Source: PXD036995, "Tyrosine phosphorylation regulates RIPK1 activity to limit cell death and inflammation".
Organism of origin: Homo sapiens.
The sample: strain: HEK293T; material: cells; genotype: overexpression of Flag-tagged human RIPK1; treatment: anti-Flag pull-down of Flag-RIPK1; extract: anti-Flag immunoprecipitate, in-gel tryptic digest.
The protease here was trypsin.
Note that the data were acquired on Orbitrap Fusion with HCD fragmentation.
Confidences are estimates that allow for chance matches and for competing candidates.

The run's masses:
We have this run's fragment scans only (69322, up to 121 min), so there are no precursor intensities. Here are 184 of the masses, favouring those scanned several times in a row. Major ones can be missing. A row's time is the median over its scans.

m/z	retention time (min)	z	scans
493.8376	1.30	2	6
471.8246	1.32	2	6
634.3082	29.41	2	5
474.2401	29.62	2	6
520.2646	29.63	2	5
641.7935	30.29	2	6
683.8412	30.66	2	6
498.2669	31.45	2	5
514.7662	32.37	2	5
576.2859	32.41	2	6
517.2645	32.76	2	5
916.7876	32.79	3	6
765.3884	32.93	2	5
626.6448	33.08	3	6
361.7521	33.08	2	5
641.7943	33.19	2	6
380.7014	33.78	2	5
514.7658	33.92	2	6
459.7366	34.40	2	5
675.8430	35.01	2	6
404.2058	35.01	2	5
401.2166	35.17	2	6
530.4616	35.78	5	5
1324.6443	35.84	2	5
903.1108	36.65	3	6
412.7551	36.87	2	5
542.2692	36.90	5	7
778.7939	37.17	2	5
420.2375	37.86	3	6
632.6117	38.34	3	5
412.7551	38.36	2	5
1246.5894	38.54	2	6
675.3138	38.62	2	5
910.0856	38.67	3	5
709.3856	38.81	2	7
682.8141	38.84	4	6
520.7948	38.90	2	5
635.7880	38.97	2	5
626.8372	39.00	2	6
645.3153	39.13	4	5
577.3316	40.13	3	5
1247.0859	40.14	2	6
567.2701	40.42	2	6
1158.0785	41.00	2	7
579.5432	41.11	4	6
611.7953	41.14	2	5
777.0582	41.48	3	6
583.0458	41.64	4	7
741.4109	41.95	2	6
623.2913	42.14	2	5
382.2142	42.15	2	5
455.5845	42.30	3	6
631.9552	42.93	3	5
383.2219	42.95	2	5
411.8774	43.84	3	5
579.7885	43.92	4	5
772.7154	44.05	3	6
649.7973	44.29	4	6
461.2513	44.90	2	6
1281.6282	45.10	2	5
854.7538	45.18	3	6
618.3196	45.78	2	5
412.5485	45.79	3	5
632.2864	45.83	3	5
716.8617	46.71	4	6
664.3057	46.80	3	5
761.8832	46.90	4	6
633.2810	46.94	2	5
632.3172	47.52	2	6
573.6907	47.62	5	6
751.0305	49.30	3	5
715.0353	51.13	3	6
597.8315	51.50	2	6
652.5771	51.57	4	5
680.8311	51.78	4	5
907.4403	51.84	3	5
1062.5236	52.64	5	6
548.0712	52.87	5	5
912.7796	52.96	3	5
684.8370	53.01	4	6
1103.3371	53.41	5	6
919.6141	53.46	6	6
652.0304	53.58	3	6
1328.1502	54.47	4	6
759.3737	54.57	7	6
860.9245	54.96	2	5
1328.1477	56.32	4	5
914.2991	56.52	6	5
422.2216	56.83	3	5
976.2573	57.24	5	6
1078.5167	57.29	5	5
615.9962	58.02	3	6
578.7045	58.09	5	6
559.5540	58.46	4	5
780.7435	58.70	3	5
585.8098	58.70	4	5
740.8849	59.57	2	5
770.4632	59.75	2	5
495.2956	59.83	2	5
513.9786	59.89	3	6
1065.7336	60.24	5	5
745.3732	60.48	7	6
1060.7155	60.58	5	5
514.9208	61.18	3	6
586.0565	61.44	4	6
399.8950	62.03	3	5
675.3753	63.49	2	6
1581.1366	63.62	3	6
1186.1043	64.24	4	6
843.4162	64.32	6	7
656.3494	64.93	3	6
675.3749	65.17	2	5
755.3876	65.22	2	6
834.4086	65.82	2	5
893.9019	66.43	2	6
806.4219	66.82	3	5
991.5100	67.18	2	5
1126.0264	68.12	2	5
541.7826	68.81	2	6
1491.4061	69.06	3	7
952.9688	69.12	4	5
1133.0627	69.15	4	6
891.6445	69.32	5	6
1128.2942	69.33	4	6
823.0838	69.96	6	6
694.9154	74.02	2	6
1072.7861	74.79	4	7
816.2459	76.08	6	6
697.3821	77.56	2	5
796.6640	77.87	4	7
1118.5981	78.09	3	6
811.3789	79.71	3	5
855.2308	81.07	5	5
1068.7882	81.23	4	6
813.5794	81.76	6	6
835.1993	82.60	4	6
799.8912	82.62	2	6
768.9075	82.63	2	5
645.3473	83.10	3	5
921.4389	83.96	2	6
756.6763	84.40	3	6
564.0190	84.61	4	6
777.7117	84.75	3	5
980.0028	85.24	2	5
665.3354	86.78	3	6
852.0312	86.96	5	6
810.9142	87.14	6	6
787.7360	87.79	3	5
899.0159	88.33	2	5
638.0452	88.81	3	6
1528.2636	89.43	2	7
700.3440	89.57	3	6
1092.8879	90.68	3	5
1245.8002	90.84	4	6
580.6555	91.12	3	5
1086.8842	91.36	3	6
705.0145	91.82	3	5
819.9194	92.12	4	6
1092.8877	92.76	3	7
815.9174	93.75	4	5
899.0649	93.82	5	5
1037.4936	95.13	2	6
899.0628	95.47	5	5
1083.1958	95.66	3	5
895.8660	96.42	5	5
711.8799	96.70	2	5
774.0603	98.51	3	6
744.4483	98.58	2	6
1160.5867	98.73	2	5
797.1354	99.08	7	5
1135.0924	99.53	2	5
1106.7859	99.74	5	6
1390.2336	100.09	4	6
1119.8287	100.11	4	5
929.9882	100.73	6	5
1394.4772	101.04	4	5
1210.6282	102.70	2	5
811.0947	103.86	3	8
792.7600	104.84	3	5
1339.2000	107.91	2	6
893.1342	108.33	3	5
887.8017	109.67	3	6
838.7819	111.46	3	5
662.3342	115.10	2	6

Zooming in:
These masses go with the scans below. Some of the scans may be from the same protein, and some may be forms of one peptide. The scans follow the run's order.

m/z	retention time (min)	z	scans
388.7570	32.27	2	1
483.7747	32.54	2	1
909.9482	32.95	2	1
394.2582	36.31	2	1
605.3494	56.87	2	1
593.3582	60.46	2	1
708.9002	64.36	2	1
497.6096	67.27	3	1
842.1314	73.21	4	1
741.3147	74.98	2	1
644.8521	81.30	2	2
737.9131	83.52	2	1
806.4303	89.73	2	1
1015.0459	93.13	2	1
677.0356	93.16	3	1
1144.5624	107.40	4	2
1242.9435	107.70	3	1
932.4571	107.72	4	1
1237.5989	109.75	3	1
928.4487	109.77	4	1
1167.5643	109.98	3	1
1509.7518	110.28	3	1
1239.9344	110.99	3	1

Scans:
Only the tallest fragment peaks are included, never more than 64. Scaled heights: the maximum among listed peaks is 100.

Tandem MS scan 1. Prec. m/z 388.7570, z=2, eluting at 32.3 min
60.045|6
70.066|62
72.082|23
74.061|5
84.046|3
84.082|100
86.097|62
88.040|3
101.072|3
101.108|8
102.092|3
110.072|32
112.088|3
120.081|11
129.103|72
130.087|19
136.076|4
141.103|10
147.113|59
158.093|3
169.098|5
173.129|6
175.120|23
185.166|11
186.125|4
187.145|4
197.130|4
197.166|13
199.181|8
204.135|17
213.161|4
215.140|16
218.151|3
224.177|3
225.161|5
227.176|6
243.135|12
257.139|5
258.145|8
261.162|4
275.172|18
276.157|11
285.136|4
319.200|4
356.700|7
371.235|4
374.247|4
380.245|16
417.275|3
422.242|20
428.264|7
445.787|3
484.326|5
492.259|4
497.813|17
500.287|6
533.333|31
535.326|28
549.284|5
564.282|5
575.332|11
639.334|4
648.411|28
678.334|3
Explained peaks:
mz,ion
147.113,y(1) +K
422.242,y(4) +GAF
535.326,y(5) +I
648.411,y(6) +I
129.103,y(1)-18
130.087,y(1)-17
224.177,b(2)-18
225.161,b(2)-17
101.108,a(1)
380.245,prec-17^2
84.082,immonium K-17
86.097,immonium L/I
120.081,immonium F
Likeliest peptide: KIIGAFK (near certain)
From: Dynein axonemal heavy chain 1 (DNAH1, Q9P2D7)

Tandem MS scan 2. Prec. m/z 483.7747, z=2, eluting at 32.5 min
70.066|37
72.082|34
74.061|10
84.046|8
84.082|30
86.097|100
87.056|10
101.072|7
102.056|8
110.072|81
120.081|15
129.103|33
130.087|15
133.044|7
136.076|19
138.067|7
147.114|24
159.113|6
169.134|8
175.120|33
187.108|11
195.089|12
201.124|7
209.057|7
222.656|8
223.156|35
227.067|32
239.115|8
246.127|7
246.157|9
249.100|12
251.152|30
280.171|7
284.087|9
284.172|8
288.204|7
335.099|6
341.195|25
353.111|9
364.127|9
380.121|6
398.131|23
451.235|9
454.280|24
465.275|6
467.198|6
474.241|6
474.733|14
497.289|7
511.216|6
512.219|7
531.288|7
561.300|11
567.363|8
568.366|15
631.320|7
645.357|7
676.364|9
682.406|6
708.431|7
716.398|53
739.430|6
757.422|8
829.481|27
Explained peaks:
mz,ion
175.120,y(1) +R
645.357,y(5)
716.398,y(6) +A
829.481,y(7) +L
251.152,b(2) +HL
451.235,b(4) +AE
223.156,a(2)
72.082,immonium V
84.046,immonium E-18
86.097,immonium L/I
102.056,immonium E
110.072,immonium H
Likeliest peptide: HLAEVLER (near certain)
From: E3 ubiquitin-protein ligase BRE1A (RNF20, Q5VTR2)

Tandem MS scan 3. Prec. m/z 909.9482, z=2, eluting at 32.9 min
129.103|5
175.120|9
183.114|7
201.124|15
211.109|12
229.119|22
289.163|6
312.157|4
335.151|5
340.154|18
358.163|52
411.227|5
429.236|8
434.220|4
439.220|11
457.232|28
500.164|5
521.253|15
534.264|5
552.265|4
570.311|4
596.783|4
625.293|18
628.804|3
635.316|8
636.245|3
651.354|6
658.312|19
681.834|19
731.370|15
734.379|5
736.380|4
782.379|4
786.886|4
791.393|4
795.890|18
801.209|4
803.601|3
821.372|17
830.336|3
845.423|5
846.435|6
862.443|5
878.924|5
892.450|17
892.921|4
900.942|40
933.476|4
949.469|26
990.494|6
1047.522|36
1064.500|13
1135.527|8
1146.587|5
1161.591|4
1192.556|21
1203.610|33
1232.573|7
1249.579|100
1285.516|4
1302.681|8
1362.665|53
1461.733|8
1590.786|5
Explained peaks:
mz,ion
175.120,y(1) +R
335.151,y(2) +C(+57.02)
434.220,y(3) +V
521.253,y(4) +S
658.312,y(5) +H
821.372,y(6) +Y
949.469,y(7) +K
1064.500,y(8) +D
1135.527,y(9) +A
1192.556,y(10) +G
596.783,y(10)^2
1249.579,y(11) +G
625.293,y(11)^2
1362.665,y(12) +I
681.834,y(12)^2
1461.733,y(13) +V
731.370,y(13)^2
1590.786,y(14) +E
795.890,y(14)^2
845.423,y(15)^2 +V
229.119,b(2) +EV
358.163,b(3) +E
457.232,b(4) +V
570.311,b(5) +I
1161.591,b(11)
786.886,y(14)-18^2
211.109,b(2)-18
340.154,b(3)-18
439.220,b(4)-18
201.124,a(2)
429.236,a(4)
900.942,prec-18^2
Likeliest peptide: EVEVIGGADKYHSVC(+57.02)R (near certain)
From: Thymidine kinase, cytosolic (TK1, P04183)

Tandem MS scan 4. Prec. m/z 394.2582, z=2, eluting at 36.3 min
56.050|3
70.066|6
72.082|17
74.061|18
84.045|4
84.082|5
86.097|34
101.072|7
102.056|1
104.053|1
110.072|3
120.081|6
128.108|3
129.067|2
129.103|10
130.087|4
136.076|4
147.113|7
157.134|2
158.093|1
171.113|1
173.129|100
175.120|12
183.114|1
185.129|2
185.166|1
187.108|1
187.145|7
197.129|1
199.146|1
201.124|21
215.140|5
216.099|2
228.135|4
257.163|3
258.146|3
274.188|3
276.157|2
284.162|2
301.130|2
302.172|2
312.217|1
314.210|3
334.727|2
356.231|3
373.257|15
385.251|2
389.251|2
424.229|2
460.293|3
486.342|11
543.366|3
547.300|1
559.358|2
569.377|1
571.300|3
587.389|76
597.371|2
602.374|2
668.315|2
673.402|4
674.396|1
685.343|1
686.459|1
Explained peaks:
mz,ion
175.120,y(1) +R
274.188,y(2) +V
373.257,y(3) +V
486.342,y(4) +I
587.389,y(5) +T
686.459,y(6) +V
201.124,b(2) +TV
302.172,b(3) +T
158.093,y(1)-17
257.163,y(2)-17
356.231,y(3)-17
569.377,y(5)-18
334.727,y(6)-18^2
183.114,b(2)-18
284.162,b(3)-18
74.061,a(1)
173.129,a(2)
385.251,prec-18^2
187.145,internal-TI-28
197.129,internal-TI-18
199.146,internal-VV
215.140,internal-TI
314.210,internal-VTI
72.082,immonium V
86.097,immonium L/I
Likeliest peptide: TVTIVVR (near certain)
From: T-complex protein 1 subunit delta (CCT4, P50991)

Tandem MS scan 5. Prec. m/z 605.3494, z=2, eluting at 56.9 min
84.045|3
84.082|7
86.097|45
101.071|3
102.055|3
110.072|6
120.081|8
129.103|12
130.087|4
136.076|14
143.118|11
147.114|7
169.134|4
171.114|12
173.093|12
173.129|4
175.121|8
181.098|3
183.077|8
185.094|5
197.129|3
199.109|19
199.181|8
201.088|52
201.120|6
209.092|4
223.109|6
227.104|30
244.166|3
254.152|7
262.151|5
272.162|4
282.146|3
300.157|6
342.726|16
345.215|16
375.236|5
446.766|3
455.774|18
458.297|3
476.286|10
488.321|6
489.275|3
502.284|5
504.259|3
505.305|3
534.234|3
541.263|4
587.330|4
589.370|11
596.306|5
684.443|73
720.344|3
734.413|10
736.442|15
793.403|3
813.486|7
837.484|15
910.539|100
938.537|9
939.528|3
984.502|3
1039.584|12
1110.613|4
Explained peaks:
mz,ion
175.121,y(1) +R
262.151,y(2) +S
375.236,y(3) +L
476.286,y(4) +T
589.370,y(5) +I
736.442,y(6) +F
837.484,y(7) +T
938.537,y(8) +T
1039.584,y(9) +T
1110.613,y(10) +A
171.114,b(2) +VA
272.162,b(3) +T
734.413,b(7)
254.152,b(3)-18
143.118,a(2)
244.166,a(3)
86.097,immonium L/I
120.081,immonium F
Likeliest peptide: VATTTFITLSR (near certain)
From: Transport and Golgi organization protein 6 homolog (TANGO6, Q9C0B7)
Looks chimeric with: EAVPEPVLLSR (2+, m/z 605.35): b(2) 201.088, b(3) 300.157, y(4) 488.321, y(6) 684.443, y(7) 813.486, y(8) 910.539

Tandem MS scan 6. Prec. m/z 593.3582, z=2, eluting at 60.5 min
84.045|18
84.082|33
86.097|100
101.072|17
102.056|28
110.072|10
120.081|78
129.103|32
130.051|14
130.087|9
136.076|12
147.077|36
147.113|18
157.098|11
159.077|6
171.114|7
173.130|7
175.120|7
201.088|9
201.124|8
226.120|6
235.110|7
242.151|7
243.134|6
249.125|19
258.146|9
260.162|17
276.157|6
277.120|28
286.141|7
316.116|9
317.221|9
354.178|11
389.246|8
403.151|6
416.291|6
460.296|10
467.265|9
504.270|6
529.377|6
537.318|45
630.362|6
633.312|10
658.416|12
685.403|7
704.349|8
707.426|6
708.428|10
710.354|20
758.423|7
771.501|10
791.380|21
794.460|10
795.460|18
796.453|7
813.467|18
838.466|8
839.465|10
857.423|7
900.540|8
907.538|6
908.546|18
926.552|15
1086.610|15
Explained peaks:
mz,ion
147.077,y(1) +Q
260.162,y(2) +L
460.296,b(4)
685.403,b(6) +PQ
813.467,b(7) +Q
926.552,b(8) +I
130.051,y(1)-17
242.151,y(2)-18
243.134,y(2)-17
795.460,b(7)-18
908.546,b(8)-18
354.178,internal-PQQ
467.265,internal-PQQI
84.045,immonium Q-17
84.082,immonium K-17
86.097,immonium L/I
101.072,immonium Q
120.081,immonium F
Likeliest peptide: KLFAPQQILQ (near certain)
From: Thymidine kinase, cytosolic (TK1, P04183)

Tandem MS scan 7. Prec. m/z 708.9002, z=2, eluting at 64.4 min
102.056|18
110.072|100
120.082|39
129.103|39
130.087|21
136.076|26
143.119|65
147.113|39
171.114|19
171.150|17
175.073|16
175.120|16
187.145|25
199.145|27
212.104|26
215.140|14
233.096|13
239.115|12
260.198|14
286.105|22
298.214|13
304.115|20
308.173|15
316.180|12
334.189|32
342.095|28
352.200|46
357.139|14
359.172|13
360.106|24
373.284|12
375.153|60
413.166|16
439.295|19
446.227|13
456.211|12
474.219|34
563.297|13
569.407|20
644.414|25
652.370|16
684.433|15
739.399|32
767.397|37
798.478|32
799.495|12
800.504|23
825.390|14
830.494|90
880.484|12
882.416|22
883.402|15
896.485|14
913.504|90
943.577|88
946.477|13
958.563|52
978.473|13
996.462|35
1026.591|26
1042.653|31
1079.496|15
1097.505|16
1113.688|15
Explained peaks:
mz,ion
147.113,y(1) +K
644.414,y(5)
830.494,y(6) +W
943.577,y(7) +I
1042.653,y(8) +V
1113.688,y(9) +A
175.073,b(2) +SS
304.115,b(3) +E
375.153,b(4) +A
474.219,b(5) +V
129.103,y(1)-18
130.087,y(1)-17
286.105,b(3)-18
357.139,b(4)-18
456.211,b(5)-18
446.227,a(5)
102.056,immonium E
Likeliest peptide: SSEAVIWEVLRK (near certain)
From: Melanoma-associated antigen D2 (MAGED2, Q9UNF1)

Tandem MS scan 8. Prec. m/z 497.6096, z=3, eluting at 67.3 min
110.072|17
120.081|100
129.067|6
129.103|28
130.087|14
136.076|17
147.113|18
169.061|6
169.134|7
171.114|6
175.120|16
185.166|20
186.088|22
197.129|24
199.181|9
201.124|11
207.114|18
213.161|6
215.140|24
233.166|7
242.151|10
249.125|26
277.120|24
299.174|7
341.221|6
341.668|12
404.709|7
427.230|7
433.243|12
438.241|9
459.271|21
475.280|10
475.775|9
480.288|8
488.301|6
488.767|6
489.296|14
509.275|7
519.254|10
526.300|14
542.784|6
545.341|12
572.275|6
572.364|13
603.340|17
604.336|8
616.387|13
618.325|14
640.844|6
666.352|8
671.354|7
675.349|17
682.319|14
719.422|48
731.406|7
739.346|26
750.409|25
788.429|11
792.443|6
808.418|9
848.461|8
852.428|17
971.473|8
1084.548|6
Explained peaks:
mz,ion
147.113,y(1) +K
438.241,y(4) +FSG
682.319,y(6) +PM(+15.99)
341.668,y(6)^2
739.346,y(7) +G
852.428,y(8) +L
186.088,b(2) +GQ
299.174,b(3) +I
427.230,b(4) +Q
526.300,b(5) +V
129.103,y(1)-18
130.087,y(1)-17
618.325,y(6)-64
675.349,y(7)-64
788.429,y(8)-64
169.061,b(2)-17
509.275,b(5)-17
341.221,internal-IQV
120.081,immonium F
Likeliest peptide: GQIQVILGPM(+15.99)FSGK (near certain)
From: Thymidine kinase, cytosolic (TK1, P04183)

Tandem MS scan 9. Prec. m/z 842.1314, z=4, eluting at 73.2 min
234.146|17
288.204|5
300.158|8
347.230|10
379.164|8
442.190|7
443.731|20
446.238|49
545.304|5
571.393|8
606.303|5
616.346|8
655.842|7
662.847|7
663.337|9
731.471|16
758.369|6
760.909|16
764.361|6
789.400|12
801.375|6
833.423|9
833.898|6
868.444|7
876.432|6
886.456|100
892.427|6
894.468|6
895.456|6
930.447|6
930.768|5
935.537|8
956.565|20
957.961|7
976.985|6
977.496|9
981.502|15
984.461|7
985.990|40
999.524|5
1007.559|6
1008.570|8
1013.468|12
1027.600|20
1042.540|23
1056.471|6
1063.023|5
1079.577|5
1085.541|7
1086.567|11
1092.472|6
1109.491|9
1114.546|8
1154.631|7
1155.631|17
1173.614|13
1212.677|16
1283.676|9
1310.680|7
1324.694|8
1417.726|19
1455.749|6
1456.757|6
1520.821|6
Explained peaks:
mz,ion
234.146,y(2) +SK
347.230,y(3) +I
731.471,y(7)
935.537,y(9) +GM(+15.99)
1079.577,y(11) +GS
895.456,y(19)^2
886.456,y(19)-18^2
1173.614,y(24)-17^2
Likeliest peptide: ESESC(+57.02)DC(+57.02)LQGFQLTHSLGGGTGSGM(+15.99)GTLLISK with a sodium ion in place of a proton (+21.982 Da) (unlocalised) (toss-up)
From: Tubulin beta-2B chain (TUBB2B, Q9BVA1) (or a close relative), if the peptide is right

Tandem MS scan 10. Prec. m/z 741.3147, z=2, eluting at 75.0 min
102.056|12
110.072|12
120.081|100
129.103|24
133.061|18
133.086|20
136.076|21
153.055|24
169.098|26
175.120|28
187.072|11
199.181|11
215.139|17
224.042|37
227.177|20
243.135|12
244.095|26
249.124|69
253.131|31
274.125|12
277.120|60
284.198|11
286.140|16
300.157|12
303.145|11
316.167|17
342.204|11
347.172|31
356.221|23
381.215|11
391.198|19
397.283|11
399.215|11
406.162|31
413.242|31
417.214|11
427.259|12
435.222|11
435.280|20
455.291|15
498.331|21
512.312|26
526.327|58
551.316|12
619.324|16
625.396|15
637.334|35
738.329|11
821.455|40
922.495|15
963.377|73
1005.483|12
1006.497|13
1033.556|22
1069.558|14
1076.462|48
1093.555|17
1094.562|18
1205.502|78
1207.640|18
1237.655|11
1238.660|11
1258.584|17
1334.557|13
Explained peaks: none
Likeliest peptide: no reliable match

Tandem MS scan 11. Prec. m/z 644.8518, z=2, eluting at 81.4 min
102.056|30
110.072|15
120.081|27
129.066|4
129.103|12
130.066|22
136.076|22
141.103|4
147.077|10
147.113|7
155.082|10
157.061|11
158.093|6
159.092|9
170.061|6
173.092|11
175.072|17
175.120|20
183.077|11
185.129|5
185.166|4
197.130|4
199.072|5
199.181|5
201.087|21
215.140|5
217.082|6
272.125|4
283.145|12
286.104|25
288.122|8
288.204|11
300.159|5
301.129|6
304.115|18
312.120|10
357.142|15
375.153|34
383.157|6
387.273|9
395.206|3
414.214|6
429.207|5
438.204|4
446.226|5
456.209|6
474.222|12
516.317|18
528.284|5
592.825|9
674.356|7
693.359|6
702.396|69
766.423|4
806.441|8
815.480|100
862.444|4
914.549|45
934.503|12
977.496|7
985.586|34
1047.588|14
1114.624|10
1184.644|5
Relative to scan 7, this peptide measures about 128.10 Da lighter. Shared peaks include that scan's b(2), b(3), b(4) and b(5). Shifted by that mass: scan 7's y(5) to 516.317 (y(4) here), y(6) to 702.396 (y(5) here), y(7) to 815.480 (y(6) here), y(8) to 914.549 (y(7) here), y(9) to 985.586 (y(8) here).
Explained peaks:
mz,ion
175.120,y(1) +R
288.204,y(2) +L
387.273,y(3) +V
516.317,y(4) +E
702.396,y(5) +W
815.480,y(6) +I
914.549,y(7) +V
985.586,y(8) +A
1114.624,y(9) +E
175.072,b(2) +SS
304.115,b(3) +E
375.153,b(4) +A
474.222,b(5) +V
158.093,y(1)-17
1184.644,y(10)-17
592.825,y(10)-17^2
157.061,b(2)-18
286.104,b(3)-18
357.142,b(4)-18
456.209,b(5)-18
147.077,a(2)
446.226,a(5)
173.092,internal-EA-28
183.077,internal-EA-18
199.072,internal-SE-18
201.087,internal-EA
217.082,internal-SE
288.122,internal-SEA
300.159,internal-EAV
528.284,internal-VIWE
102.056,immonium E
159.092,immonium W
Likeliest peptide: SSEAVIWEVLR (near certain)
From: Melanoma-associated antigen D2 (MAGED2, Q9UNF1)

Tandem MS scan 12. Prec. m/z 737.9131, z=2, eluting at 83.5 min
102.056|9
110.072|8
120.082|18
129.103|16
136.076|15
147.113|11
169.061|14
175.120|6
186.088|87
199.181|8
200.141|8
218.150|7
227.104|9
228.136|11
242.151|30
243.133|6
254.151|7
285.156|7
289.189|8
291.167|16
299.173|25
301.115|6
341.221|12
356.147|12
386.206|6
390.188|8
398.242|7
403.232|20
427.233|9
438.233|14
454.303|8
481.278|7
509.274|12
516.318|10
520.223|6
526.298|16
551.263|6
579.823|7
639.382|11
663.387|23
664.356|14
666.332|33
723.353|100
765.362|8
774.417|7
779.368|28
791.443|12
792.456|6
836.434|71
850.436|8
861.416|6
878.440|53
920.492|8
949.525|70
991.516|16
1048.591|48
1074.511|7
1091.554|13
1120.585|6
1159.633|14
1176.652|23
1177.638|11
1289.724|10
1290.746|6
Compared with scan 8, the neutral mass is about 16.00 Da lighter. The peaks in common include that scan's b(2), b(3), b(4), b(5), y(1) and y(4). Shifted by that mass: that scan's y(6) to 666.332, y(7) to 723.353, y(8) to 836.434.
Explained peaks:
mz,ion
147.113,y(1) +K
291.167,y(3) +SG
438.233,y(4) +F
666.332,y(6) +PM
723.353,y(7) +G
836.434,y(8) +L
949.525,y(9) +I
1048.591,y(10) +V
1176.652,y(11) +Q
1289.724,y(12) +I
186.088,b(2) +GQ
299.173,b(3) +I
427.233,b(4) +Q
526.298,b(5) +V
639.382,b(6) +I
129.103,y(1)-18
551.263,y(5)-18
1159.633,y(11)-17
579.823,y(11)-18^2
169.061,b(2)-17
509.274,b(5)-17
792.456,b(8)-17
200.141,internal-QV-28
228.136,internal-QV
242.151,internal-QI
341.221,internal-IQV
454.303,internal-IQVI
520.223,internal-PMFSG
120.082,immonium F
Likeliest peptide: GQIQVILGPMFSGK (near certain)
From: Thymidine kinase, cytosolic (TK1, P04183)
Looks chimeric with: LGEHNIDVLEGNEQFINAAK (3+, m/z 737.71): y(2) 218.150, y(3) 289.189, y(4) 403.232, y(5) 516.318, y(6) 663.387, b(7) 779.368, y(7) 791.443, b(8) 878.440, y(8) 920.492, y(10) 1091.554

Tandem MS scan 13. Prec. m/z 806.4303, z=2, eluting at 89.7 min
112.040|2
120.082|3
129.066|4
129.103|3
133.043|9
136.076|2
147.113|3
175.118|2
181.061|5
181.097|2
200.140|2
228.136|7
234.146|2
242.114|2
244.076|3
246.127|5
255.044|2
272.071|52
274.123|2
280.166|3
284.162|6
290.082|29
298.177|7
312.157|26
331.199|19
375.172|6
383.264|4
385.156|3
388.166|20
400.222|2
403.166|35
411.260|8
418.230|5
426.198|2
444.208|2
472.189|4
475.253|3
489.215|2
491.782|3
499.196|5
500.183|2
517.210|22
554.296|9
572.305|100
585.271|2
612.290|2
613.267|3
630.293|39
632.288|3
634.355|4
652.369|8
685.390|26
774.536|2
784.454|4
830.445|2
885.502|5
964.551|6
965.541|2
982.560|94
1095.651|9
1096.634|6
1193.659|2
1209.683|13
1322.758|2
Explained peaks:
mz,ion
147.113,y(1) +K
234.146,y(2) +S
331.199,y(3) +P
418.230,y(4) +S
475.253,y(5) +G
572.305,y(6) +P
685.390,y(7) +L
784.454,y(8) +V
885.502,y(9) +T
982.560,y(10) +P
491.782,y(10)^2
1095.651,y(11) +L
1209.683,y(12) +N
1322.758,y(13) +I
290.082,b(2) +(+42.01)-SC(+57.02)
403.166,b(3) +I
517.210,b(4) +N
630.293,b(5) +L
129.103,y(1)-18
400.222,y(4)-18
554.296,y(6)-18
964.551,y(10)-18
965.541,y(10)-17
272.071,b(2)-18
385.156,b(3)-18
499.196,b(4)-18
500.183,b(4)-17
612.290,b(5)-18
613.267,b(5)-17
375.172,a(3)
489.215,a(4)
200.140,internal-IN-28
228.136,internal-IN
242.114,internal-PGS
246.127,internal-C(+57.02)I-28
274.123,internal-C(+57.02)I
280.166,internal-PTV-18
298.177,internal-PTV
388.166,internal-C(+57.02)IN
411.260,internal-LPTV
426.198,internal-PGSPS
133.043,immonium C(cam)
Likeliest peptide: (+42.01)-SC(+57.02)INLPTVLPGSPSK (near certain)
From: Thymidine kinase, cytosolic (TK1, P04183)

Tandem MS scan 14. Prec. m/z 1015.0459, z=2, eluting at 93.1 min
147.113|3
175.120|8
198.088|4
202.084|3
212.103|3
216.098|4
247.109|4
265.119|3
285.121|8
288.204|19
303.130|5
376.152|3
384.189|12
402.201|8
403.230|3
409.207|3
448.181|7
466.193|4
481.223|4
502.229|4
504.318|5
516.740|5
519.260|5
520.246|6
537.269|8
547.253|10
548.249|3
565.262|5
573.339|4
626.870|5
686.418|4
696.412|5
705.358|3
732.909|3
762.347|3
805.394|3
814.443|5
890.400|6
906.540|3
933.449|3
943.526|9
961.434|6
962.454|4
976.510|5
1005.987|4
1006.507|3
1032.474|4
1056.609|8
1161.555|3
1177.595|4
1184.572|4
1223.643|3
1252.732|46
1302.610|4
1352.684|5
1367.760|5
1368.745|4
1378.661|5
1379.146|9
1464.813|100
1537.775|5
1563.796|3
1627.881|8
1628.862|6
Explained peaks:
mz,ion
175.120,y(1) +R
288.204,y(2) +L
403.230,y(3) +D
573.339,y(5) +AV
686.418,y(6) +L
943.526,y(8) +QE
1056.609,y(9) +I
1252.732,y(11) +PV
626.870,y(11)^2
1367.760,y(12) +D
1464.813,y(13) +P
732.909,y(13)^2
1627.881,y(14) +Y
814.443,y(14)^2
402.201,b(4)
565.262,b(5) +Y
384.189,b(4)-18
547.253,b(5)-18
537.269,a(5)
198.088,internal-NT-18
202.084,internal-SN
216.098,internal-NT
247.109,internal-TY-18
265.119,internal-TY
285.121,internal-SNT-18
303.130,internal-SNT
376.152,internal-YPD
409.207,internal-PDPV
466.193,internal-SNTY
Likeliest peptide: VSNTYPDPVIQELAVDLR (near certain)
From: Transport and Golgi organization protein 6 homolog (TANGO6, Q9C0B7)

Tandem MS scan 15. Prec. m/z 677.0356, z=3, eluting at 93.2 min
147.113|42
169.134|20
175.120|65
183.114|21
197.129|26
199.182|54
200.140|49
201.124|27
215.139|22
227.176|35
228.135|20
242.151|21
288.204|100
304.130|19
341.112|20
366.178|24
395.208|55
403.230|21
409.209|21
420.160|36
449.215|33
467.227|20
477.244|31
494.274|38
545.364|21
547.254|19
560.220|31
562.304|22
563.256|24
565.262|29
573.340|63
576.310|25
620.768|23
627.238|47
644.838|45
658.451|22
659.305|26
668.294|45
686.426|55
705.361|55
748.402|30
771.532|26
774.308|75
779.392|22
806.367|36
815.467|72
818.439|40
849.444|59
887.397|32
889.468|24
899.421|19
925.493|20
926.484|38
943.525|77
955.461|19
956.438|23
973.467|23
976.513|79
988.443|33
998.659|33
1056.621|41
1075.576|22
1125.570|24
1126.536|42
The same neutral mass as scan 14, at another charge and at about the same time. The peaks in common include that scan's b(5), y(1), y(2), y(3), y(5), y(6), y(8) and y(9).
Explained peaks:
mz,ion
175.120,y(1) +R
288.204,y(2) +L
403.230,y(3) +D
573.340,y(5) +AV
686.426,y(6) +L
815.467,y(7) +E
943.525,y(8) +Q
1056.621,y(9) +I
565.262,b(5)
973.467,b(9)
547.254,b(5)-18
955.461,b(9)-18
956.438,b(9)-17
409.209,internal-PDPV
Likeliest peptide: VSNTYPDPVIQELAVDLR (very likely)
From: Transport and Golgi organization protein 6 homolog (TANGO6, Q9C0B7)

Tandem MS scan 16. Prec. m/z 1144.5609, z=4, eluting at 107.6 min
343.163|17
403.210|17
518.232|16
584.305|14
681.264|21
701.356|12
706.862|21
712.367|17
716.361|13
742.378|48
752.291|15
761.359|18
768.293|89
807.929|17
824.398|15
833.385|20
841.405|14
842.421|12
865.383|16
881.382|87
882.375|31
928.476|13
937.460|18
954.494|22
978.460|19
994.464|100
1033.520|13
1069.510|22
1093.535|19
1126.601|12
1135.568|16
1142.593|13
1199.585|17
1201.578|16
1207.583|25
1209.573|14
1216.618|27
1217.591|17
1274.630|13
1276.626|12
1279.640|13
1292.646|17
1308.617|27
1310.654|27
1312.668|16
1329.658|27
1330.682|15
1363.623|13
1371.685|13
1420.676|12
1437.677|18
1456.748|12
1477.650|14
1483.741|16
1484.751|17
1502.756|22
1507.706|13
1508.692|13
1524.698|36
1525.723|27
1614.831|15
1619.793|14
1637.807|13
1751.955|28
Explained peaks:
mz,ion
403.210,y(3) +NNR
518.232,y(4) +D
681.264,y(5) +M(+31.99)
768.293,y(6) +S
881.382,y(7) +L
994.464,y(8) +I
1093.535,y(9) +V
1207.583,y(10) +N
1308.617,y(11) +T
1437.677,y(12) +E
1524.698,y(13) +S
1637.807,y(14) +I
343.163,b(3) +LDN
584.305,b(5) +LQ
712.367,b(6) +Q
841.405,b(7) +E
954.494,b(8) +I
1069.510,b(9) +D
1329.658,b(11) +FL
1614.831,b(14) +TAL
1619.793,y(14)-18
937.460,b(8)-17
1312.668,b(11)-17
1483.741,b(13)-18
1484.751,b(13)-17
Likeliest peptide: LDNLQQEIDFLTALYQAELSQM(+15.99)QTQISETNVILSM(+31.99)DNNR (very likely)
From: Keratin, type II cytoskeletal 1 (KRT1, P04264) (or a close relative), a common contaminant

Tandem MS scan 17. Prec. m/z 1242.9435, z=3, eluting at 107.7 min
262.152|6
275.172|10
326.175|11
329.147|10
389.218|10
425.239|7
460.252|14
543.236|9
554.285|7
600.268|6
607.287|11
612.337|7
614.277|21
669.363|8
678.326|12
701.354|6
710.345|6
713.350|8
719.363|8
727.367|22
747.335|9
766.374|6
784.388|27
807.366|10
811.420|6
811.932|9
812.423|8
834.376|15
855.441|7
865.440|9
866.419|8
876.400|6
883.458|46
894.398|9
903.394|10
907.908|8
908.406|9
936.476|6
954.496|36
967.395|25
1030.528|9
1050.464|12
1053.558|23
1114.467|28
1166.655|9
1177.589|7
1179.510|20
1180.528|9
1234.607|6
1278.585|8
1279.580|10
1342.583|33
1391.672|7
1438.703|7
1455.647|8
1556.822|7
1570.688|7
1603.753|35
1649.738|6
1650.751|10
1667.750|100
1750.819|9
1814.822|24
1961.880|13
Explained peaks:
mz,ion
275.172,y(3) +AGK
389.218,y(4) +N
460.252,y(5) +A
607.287,y(6) +M(+15.99)
678.326,y(7) +A
807.366,y(8) +E
967.395,y(9) +C(+57.02)
1114.467,y(10) +F
1342.583,y(12) +VE
1455.647,y(13) +I
1570.688,y(14) +D
1667.750,y(15) +P
834.376,y(15)^2
1814.822,y(16) +F
907.908,y(16)^2
1961.880,y(17) +F
543.236,b(5)
614.277,b(6) +A
727.367,b(7) +L
784.388,b(8) +G
883.458,b(9) +V
954.496,b(10) +A
1053.558,b(11) +V
1166.655,b(12) +I
903.394,y(9)-64
1050.464,y(10)-64
1179.510,y(11)-64
1278.585,y(12)-64
1391.672,y(13)-64
1603.753,y(15)-64
1649.738,y(15)-18
1750.819,y(16)-64
710.345,b(7)-17
766.374,b(8)-18
865.440,b(9)-18
866.419,b(9)-17
936.476,b(10)-18
329.147,internal-AQE
425.239,internal-PDIV
554.285,internal-PDIVE
701.354,internal-PDIVEF
908.406,y(16)^2 isotope
1279.580,y(12)-64 isotope
1650.751,y(15)-18 isotope
Likeliest peptide: DVAQEALGVAVIGIDEGQFFPDIVEFC(+57.02)EAM(+15.99)ANAGK (very likely)
From: Thymidine kinase, cytosolic (TK1, P04183)

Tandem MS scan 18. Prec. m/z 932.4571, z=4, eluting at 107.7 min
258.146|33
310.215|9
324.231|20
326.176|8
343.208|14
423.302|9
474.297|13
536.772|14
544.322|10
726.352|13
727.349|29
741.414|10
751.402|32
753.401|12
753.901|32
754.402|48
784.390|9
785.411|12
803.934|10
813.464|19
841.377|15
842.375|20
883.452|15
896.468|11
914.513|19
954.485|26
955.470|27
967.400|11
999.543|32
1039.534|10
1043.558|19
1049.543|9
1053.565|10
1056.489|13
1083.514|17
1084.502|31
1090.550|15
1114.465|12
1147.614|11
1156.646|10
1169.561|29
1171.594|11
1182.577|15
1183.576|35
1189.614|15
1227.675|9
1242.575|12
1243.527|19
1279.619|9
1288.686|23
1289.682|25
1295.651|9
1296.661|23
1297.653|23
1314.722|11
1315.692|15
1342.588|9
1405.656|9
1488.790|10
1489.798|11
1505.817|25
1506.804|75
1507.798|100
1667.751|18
The same neutral mass as scan 17, at another charge and at about the same time. Recurring here: that scan's b(8), b(9), b(10), b(11), y(9), y(10), y(12) and y(15).
Explained peaks:
mz,ion
967.400,y(9)
1114.465,y(10) +F
1243.527,y(11) +E
1342.588,y(12) +V
1667.751,y(15) +PDI
727.349,b(7)
784.390,b(8) +G
883.452,b(9) +V
954.485,b(10) +A
1053.565,b(11) +V
258.146,a(3)
Likeliest peptide: DVAQEALGVAVIGIDEGQFFPDIVEFC(+57.02)EAM(+15.99)ANAGK (very likely)
From: Thymidine kinase, cytosolic (TK1, P04183)

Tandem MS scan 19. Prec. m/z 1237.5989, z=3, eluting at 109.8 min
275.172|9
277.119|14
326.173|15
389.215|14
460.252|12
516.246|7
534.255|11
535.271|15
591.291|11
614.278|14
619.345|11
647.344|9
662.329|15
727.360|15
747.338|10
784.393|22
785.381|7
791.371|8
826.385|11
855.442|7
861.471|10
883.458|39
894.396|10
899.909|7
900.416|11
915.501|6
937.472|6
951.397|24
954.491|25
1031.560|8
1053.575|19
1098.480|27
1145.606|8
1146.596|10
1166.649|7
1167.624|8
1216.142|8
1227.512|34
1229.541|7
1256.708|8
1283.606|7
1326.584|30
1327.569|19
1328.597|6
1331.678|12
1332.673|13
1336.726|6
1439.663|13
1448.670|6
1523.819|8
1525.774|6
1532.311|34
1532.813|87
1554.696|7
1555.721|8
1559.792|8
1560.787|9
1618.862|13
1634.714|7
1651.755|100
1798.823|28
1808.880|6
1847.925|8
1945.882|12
Against scan 18, the neutral mass is about 16.02 Da lighter. Shared peaks include scan 18's b(7), b(8), b(9), b(10) and b(11). Moved by the same mass: that scan's y(9) to 951.397, y(11) to 1227.512, y(12) to 1326.584, y(15) to 1651.755.
Explained peaks:
mz,ion
275.172,y(3) +AGK
389.215,y(4) +N
460.252,y(5) +A
591.291,y(6) +M
662.329,y(7) +A
791.371,y(8) +E
951.397,y(9) +C(+57.02)
1098.480,y(10) +F
1227.512,y(11) +E
1326.584,y(12) +V
1439.663,y(13) +I
1554.696,y(14) +D
1651.755,y(15) +P
826.385,y(15)^2
1798.823,y(16) +F
899.909,y(16)^2
1945.882,y(17) +F
614.278,b(6)
727.360,b(7) +L
784.393,b(8) +G
883.458,b(9) +V
954.491,b(10) +A
1053.575,b(11) +V
1166.649,b(12) +I
1336.726,b(14) +GI
1634.714,y(15)-17
937.472,b(10)-17
277.119,internal-EF
326.173,internal-PDI
900.416,y(16)^2 isotope
Likeliest peptide: DVAQEALGVAVIGIDEGQFFPDIVEFC(+57.02)EAMANAGK (near certain)
From: Thymidine kinase, cytosolic (TK1, P04183)

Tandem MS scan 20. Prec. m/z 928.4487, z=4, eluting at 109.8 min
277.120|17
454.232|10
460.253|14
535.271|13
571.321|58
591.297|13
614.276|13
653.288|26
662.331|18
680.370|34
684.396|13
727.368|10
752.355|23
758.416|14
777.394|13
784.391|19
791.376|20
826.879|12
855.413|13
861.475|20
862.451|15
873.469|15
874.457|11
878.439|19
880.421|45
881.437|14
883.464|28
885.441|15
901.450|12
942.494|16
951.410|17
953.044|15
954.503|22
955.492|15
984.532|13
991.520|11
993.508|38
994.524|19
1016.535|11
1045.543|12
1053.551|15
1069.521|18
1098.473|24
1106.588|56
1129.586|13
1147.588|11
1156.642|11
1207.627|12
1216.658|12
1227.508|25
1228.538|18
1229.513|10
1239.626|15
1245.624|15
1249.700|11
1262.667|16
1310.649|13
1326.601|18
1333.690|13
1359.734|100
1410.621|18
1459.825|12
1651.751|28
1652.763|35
Same neutral mass as scan 19, at another charge and at about the same time. Recurring here: that scan's y(6), y(7), y(8), y(9), y(10), y(11), y(12) and y(15).
Explained peaks:
mz,ion
460.253,y(5)
591.297,y(6) +M
662.331,y(7) +A
791.376,y(8) +E
951.410,y(9) +C(+57.02)
1098.473,y(10) +F
1227.508,y(11) +E
1326.601,y(12) +V
1651.751,y(15) +PDI
614.276,b(6)
727.368,b(7) +L
784.391,b(8) +G
883.464,b(9) +V
954.503,b(10) +A
1053.551,b(11) +V
1652.763,y(15) isotope
Likeliest peptide: DVAQEALGVAVIGIDEGQFFPDIVEFC(+57.02)EAMANAGK (very likely)
From: Thymidine kinase, cytosolic (TK1, P04183)

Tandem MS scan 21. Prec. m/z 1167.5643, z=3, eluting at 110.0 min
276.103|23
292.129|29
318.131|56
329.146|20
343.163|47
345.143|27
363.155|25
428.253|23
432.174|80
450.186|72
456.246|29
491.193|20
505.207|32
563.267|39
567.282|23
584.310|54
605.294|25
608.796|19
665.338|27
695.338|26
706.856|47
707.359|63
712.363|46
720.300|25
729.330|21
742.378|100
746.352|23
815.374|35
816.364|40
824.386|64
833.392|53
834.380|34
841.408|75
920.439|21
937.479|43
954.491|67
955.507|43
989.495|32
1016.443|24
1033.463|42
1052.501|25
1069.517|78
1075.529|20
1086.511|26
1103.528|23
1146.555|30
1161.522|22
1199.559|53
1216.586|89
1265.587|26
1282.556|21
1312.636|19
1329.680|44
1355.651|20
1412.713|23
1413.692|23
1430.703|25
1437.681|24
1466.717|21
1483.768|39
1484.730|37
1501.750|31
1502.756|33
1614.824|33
Against scan 16, the neutral mass is about 1074.54 Da lighter. The peaks in common include that scan's b(3), b(5), b(6), b(7), b(8), b(9), b(11) and b(14). Shifted by that mass: scan 16's y(14) to 563.267 (y(5) here).
Explained peaks:
mz,ion
363.155,y(3) +ETN
450.186,y(4) +S
563.267,y(5) +I
920.439,y(8) +QTQ
1282.556,y(11) +SQM(+15.99)
343.163,b(3) +LDN
456.246,b(4) +L
584.310,b(5) +Q
712.363,b(6) +Q
841.408,b(7) +E
954.491,b(8) +I
1069.517,b(9) +D
1216.586,b(10) +F
1329.680,b(11) +L
1430.703,b(12) +T
1501.750,b(13) +A
1614.824,b(14) +L
345.143,y(3)-18
432.174,y(4)-18
567.282,b(5)-17
695.338,b(6)-17
824.386,b(7)-17
937.479,b(8)-17
1052.501,b(9)-17
1199.559,b(10)-17
1312.636,b(11)-17
1412.713,b(12)-18
1413.692,b(12)-17
1483.768,b(13)-18
1484.730,b(13)-17
428.253,a(4)
276.103,internal-QM(+15.99)
292.129,internal-YQ
318.131,internal-SET
329.146,internal-QAE
491.193,internal-SQM(+15.99)Q
505.207,internal-QM(+15.99)QT
1502.756,b(13) isotope
Likeliest peptide: LDNLQQEIDFLTALYQAELSQM(+15.99)QTQISETN (near certain)
From: Keratin, type II cytoskeletal 1 (KRT1, P04264) (or a close relative), a common contaminant

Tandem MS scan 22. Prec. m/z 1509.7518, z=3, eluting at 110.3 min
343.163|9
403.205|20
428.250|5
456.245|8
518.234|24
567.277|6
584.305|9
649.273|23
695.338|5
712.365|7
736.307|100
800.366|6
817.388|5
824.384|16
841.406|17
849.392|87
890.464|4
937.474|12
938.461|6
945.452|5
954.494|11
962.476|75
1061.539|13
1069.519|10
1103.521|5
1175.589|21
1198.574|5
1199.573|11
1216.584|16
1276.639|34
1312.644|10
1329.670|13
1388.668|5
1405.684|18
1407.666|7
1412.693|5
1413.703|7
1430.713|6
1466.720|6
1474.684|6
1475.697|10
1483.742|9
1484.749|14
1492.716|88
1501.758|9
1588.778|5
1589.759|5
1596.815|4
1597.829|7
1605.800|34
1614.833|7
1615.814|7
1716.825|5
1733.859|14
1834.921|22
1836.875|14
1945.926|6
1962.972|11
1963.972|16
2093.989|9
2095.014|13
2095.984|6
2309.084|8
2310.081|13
Compared with scan 16, the neutral mass is about 47.98 Da lighter. Recurring here: scan 16's b(6), b(7), b(8), b(9), b(11), b(14), y(3) and y(4).
Explained peaks:
mz,ion
403.205,y(3) +NNR
518.234,y(4) +D
649.273,y(5) +M
736.307,y(6) +S
849.392,y(7) +L
962.476,y(8) +I
1061.539,y(9) +V
1175.589,y(10) +N
1276.639,y(11) +T
1405.684,y(12) +E
1492.716,y(13) +S
1605.800,y(14) +I
1733.859,y(15) +Q
1834.921,y(16) +T
1962.972,y(17) +Q
2093.989,y(18) +M
2309.084,y(20) +SQ
343.163,b(3) +LDN
456.245,b(4) +L
584.305,b(5) +Q
712.365,b(6) +Q
841.406,b(7) +E
954.494,b(8) +I
1069.519,b(9) +D
1216.584,b(10) +F
1329.670,b(11) +L
1430.713,b(12) +T
1501.758,b(13) +A
1614.833,b(14) +L
945.452,y(8)-17
1388.668,y(12)-17
1474.684,y(13)-18
1475.697,y(13)-17
1588.778,y(14)-17
1716.825,y(15)-17
1945.926,y(17)-17
1963.972,y(34)-17^2
567.277,b(5)-17
695.338,b(6)-17
824.384,b(7)-17
937.474,b(8)-17
1198.574,b(10)-18
1199.573,b(10)-17
1312.644,b(11)-17
1412.693,b(12)-18
1413.703,b(12)-17
1483.742,b(13)-18
1484.749,b(13)-17
1596.815,b(14)-18
1597.829,b(14)-17
428.250,a(4)
2310.081,y(20) isotope
Likeliest peptide: LDNLQQEIDFLTALYQAELSQMQTQISETNVILSMDNNR (near certain)
From: Keratin, type II cytoskeletal 1 (KRT1, P04264) (or a close relative), a common contaminant

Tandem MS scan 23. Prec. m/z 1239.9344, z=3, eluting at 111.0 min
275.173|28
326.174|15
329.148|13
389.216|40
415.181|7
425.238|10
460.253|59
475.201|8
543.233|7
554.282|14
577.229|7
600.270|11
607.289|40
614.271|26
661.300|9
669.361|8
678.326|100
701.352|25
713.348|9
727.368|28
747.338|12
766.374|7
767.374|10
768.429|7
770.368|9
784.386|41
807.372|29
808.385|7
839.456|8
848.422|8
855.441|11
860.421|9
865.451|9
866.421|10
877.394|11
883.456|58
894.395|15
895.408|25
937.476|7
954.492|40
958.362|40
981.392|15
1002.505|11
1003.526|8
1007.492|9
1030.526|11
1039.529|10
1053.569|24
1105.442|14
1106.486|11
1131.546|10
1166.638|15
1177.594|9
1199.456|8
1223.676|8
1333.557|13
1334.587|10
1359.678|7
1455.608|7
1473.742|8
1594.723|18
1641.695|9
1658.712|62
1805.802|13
Compared with scan 18, this peptide measures about 9.02 Da lighter. Recurring here: that scan's b(8), b(9), b(10) and b(11). Shifted by that mass: that scan's y(9) to 958.362, y(10) to 1105.442, y(12) to 1333.557, y(15) to 1658.712.
Explained peaks:
mz,ion
275.173,y(3) +AGK
389.216,y(4) +N
460.253,y(5) +A
607.289,y(6) +M(+15.99)
678.326,y(7) +A
807.372,y(8) +E
958.362,y(9) +C(+47.98)
1105.442,y(10) +F
1333.557,y(12) +VE
1658.712,y(15) +PDI
1805.802,y(16) +F
614.271,b(6)
727.368,b(7) +L
784.386,b(8) +G
883.456,b(9) +V
954.492,b(10) +A
1053.569,b(11) +V
1166.638,b(12) +I
1223.676,b(13) +G
661.300,y(7)-17
1594.723,y(15)-64
1641.695,y(15)-17
894.395,y(16)-18^2
766.374,b(8)-18
865.451,b(9)-18
866.421,b(9)-17
937.476,b(10)-17
326.174,internal-PDI
329.148,internal-AQE
425.238,internal-PDIV
554.282,internal-PDIVE
701.352,internal-PDIVEF
Likeliest peptide: DVAQEALGVAVIGIDEGQFFPDIVEFC(+47.98)EAM(+15.99)ANAGK (very likely)
From: Thymidine kinase, cytosolic (TK1, P04183)

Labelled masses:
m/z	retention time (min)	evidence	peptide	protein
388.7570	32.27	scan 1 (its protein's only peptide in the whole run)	KIIGAFK	DNAH1 (rests on one peptide)
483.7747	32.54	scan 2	HLAEVLER	RNF20
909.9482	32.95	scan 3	EVEVIGGADKYHSVC(+57.02)R	TK1
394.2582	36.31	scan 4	TVTIVVR	CCT4
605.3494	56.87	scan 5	VATTTFITLSR	TANGO6
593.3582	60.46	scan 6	KLFAPQQILQ	TK1
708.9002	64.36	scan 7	SSEAVIWEVLRK	MAGED2
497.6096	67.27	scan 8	GQIQVILGPM(+15.99)FSGK	TK1
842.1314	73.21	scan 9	ESESC(+57.02)DC(+57.02)LQGFQLTHSLGGGTGSGM(+15.99)GTLLISK with a sodium ion in place of a proton (+21.982 Da); the site is not settled (only a guess)	TUBB2B (or a close relative), if the peptide is right
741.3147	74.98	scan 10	not assigned	-
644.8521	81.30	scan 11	SSEAVIWEVLR	MAGED2
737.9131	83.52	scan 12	GQIQVILGPMFSGK	TK1
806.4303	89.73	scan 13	(+42.01)-SC(+57.02)INLPTVLPGSPSK	TK1
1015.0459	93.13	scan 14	VSNTYPDPVIQELAVDLR	TANGO6
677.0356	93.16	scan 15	VSNTYPDPVIQELAVDLR	TANGO6
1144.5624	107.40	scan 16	LDNLQQEIDFLTALYQAELSQM(+15.99)QTQISETNVILSM(+31.99)DNNR	KRT1 (or a close relative), a contaminant
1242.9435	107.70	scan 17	DVAQEALGVAVIGIDEGQFFPDIVEFC(+57.02)EAM(+15.99)ANAGK	TK1
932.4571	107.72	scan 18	DVAQEALGVAVIGIDEGQFFPDIVEFC(+57.02)EAM(+15.99)ANAGK	TK1
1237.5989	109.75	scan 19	DVAQEALGVAVIGIDEGQFFPDIVEFC(+57.02)EAMANAGK	TK1
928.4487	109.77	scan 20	DVAQEALGVAVIGIDEGQFFPDIVEFC(+57.02)EAMANAGK	TK1
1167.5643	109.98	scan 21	LDNLQQEIDFLTALYQAELSQM(+15.99)QTQISETN	KRT1 (or a close relative), a contaminant
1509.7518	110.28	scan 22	LDNLQQEIDFLTALYQAELSQMQTQISETNVILSMDNNR	KRT1 (or a close relative), a contaminant
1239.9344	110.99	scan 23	DVAQEALGVAVIGIDEGQFFPDIVEFC(+47.98)EAM(+15.99)ANAGK	TK1

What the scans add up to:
- Scans 3, 6, 8, 12, 13, 17, 18, 19, 20 and 23: 5 peptides of Thymidine kinase, cytosolic (TK1, P04183). These scans cover residues 2-16, 19-32, 83-117, 171-186 and 220-229 of its 234 residues.
- Scans 5, 14 and 15: 2 peptides of Transport and Golgi organization protein 6 homolog (TANGO6, Q9C0B7). These scans cover residues 396-406 and 728-745 of its 1094 residues.
- Scans 7 and 11: 2 peptides of Melanoma-associated antigen D2 (MAGED2, Q9UNF1). These scans cover residues 386-397 of its 606 residues.
- Scans 16, 21 and 22: 2 peptides of Keratin, type II cytoskeletal 1 (KRT1, P04264), a common contaminant. These scans cover residues 305-343 of its 644 residues.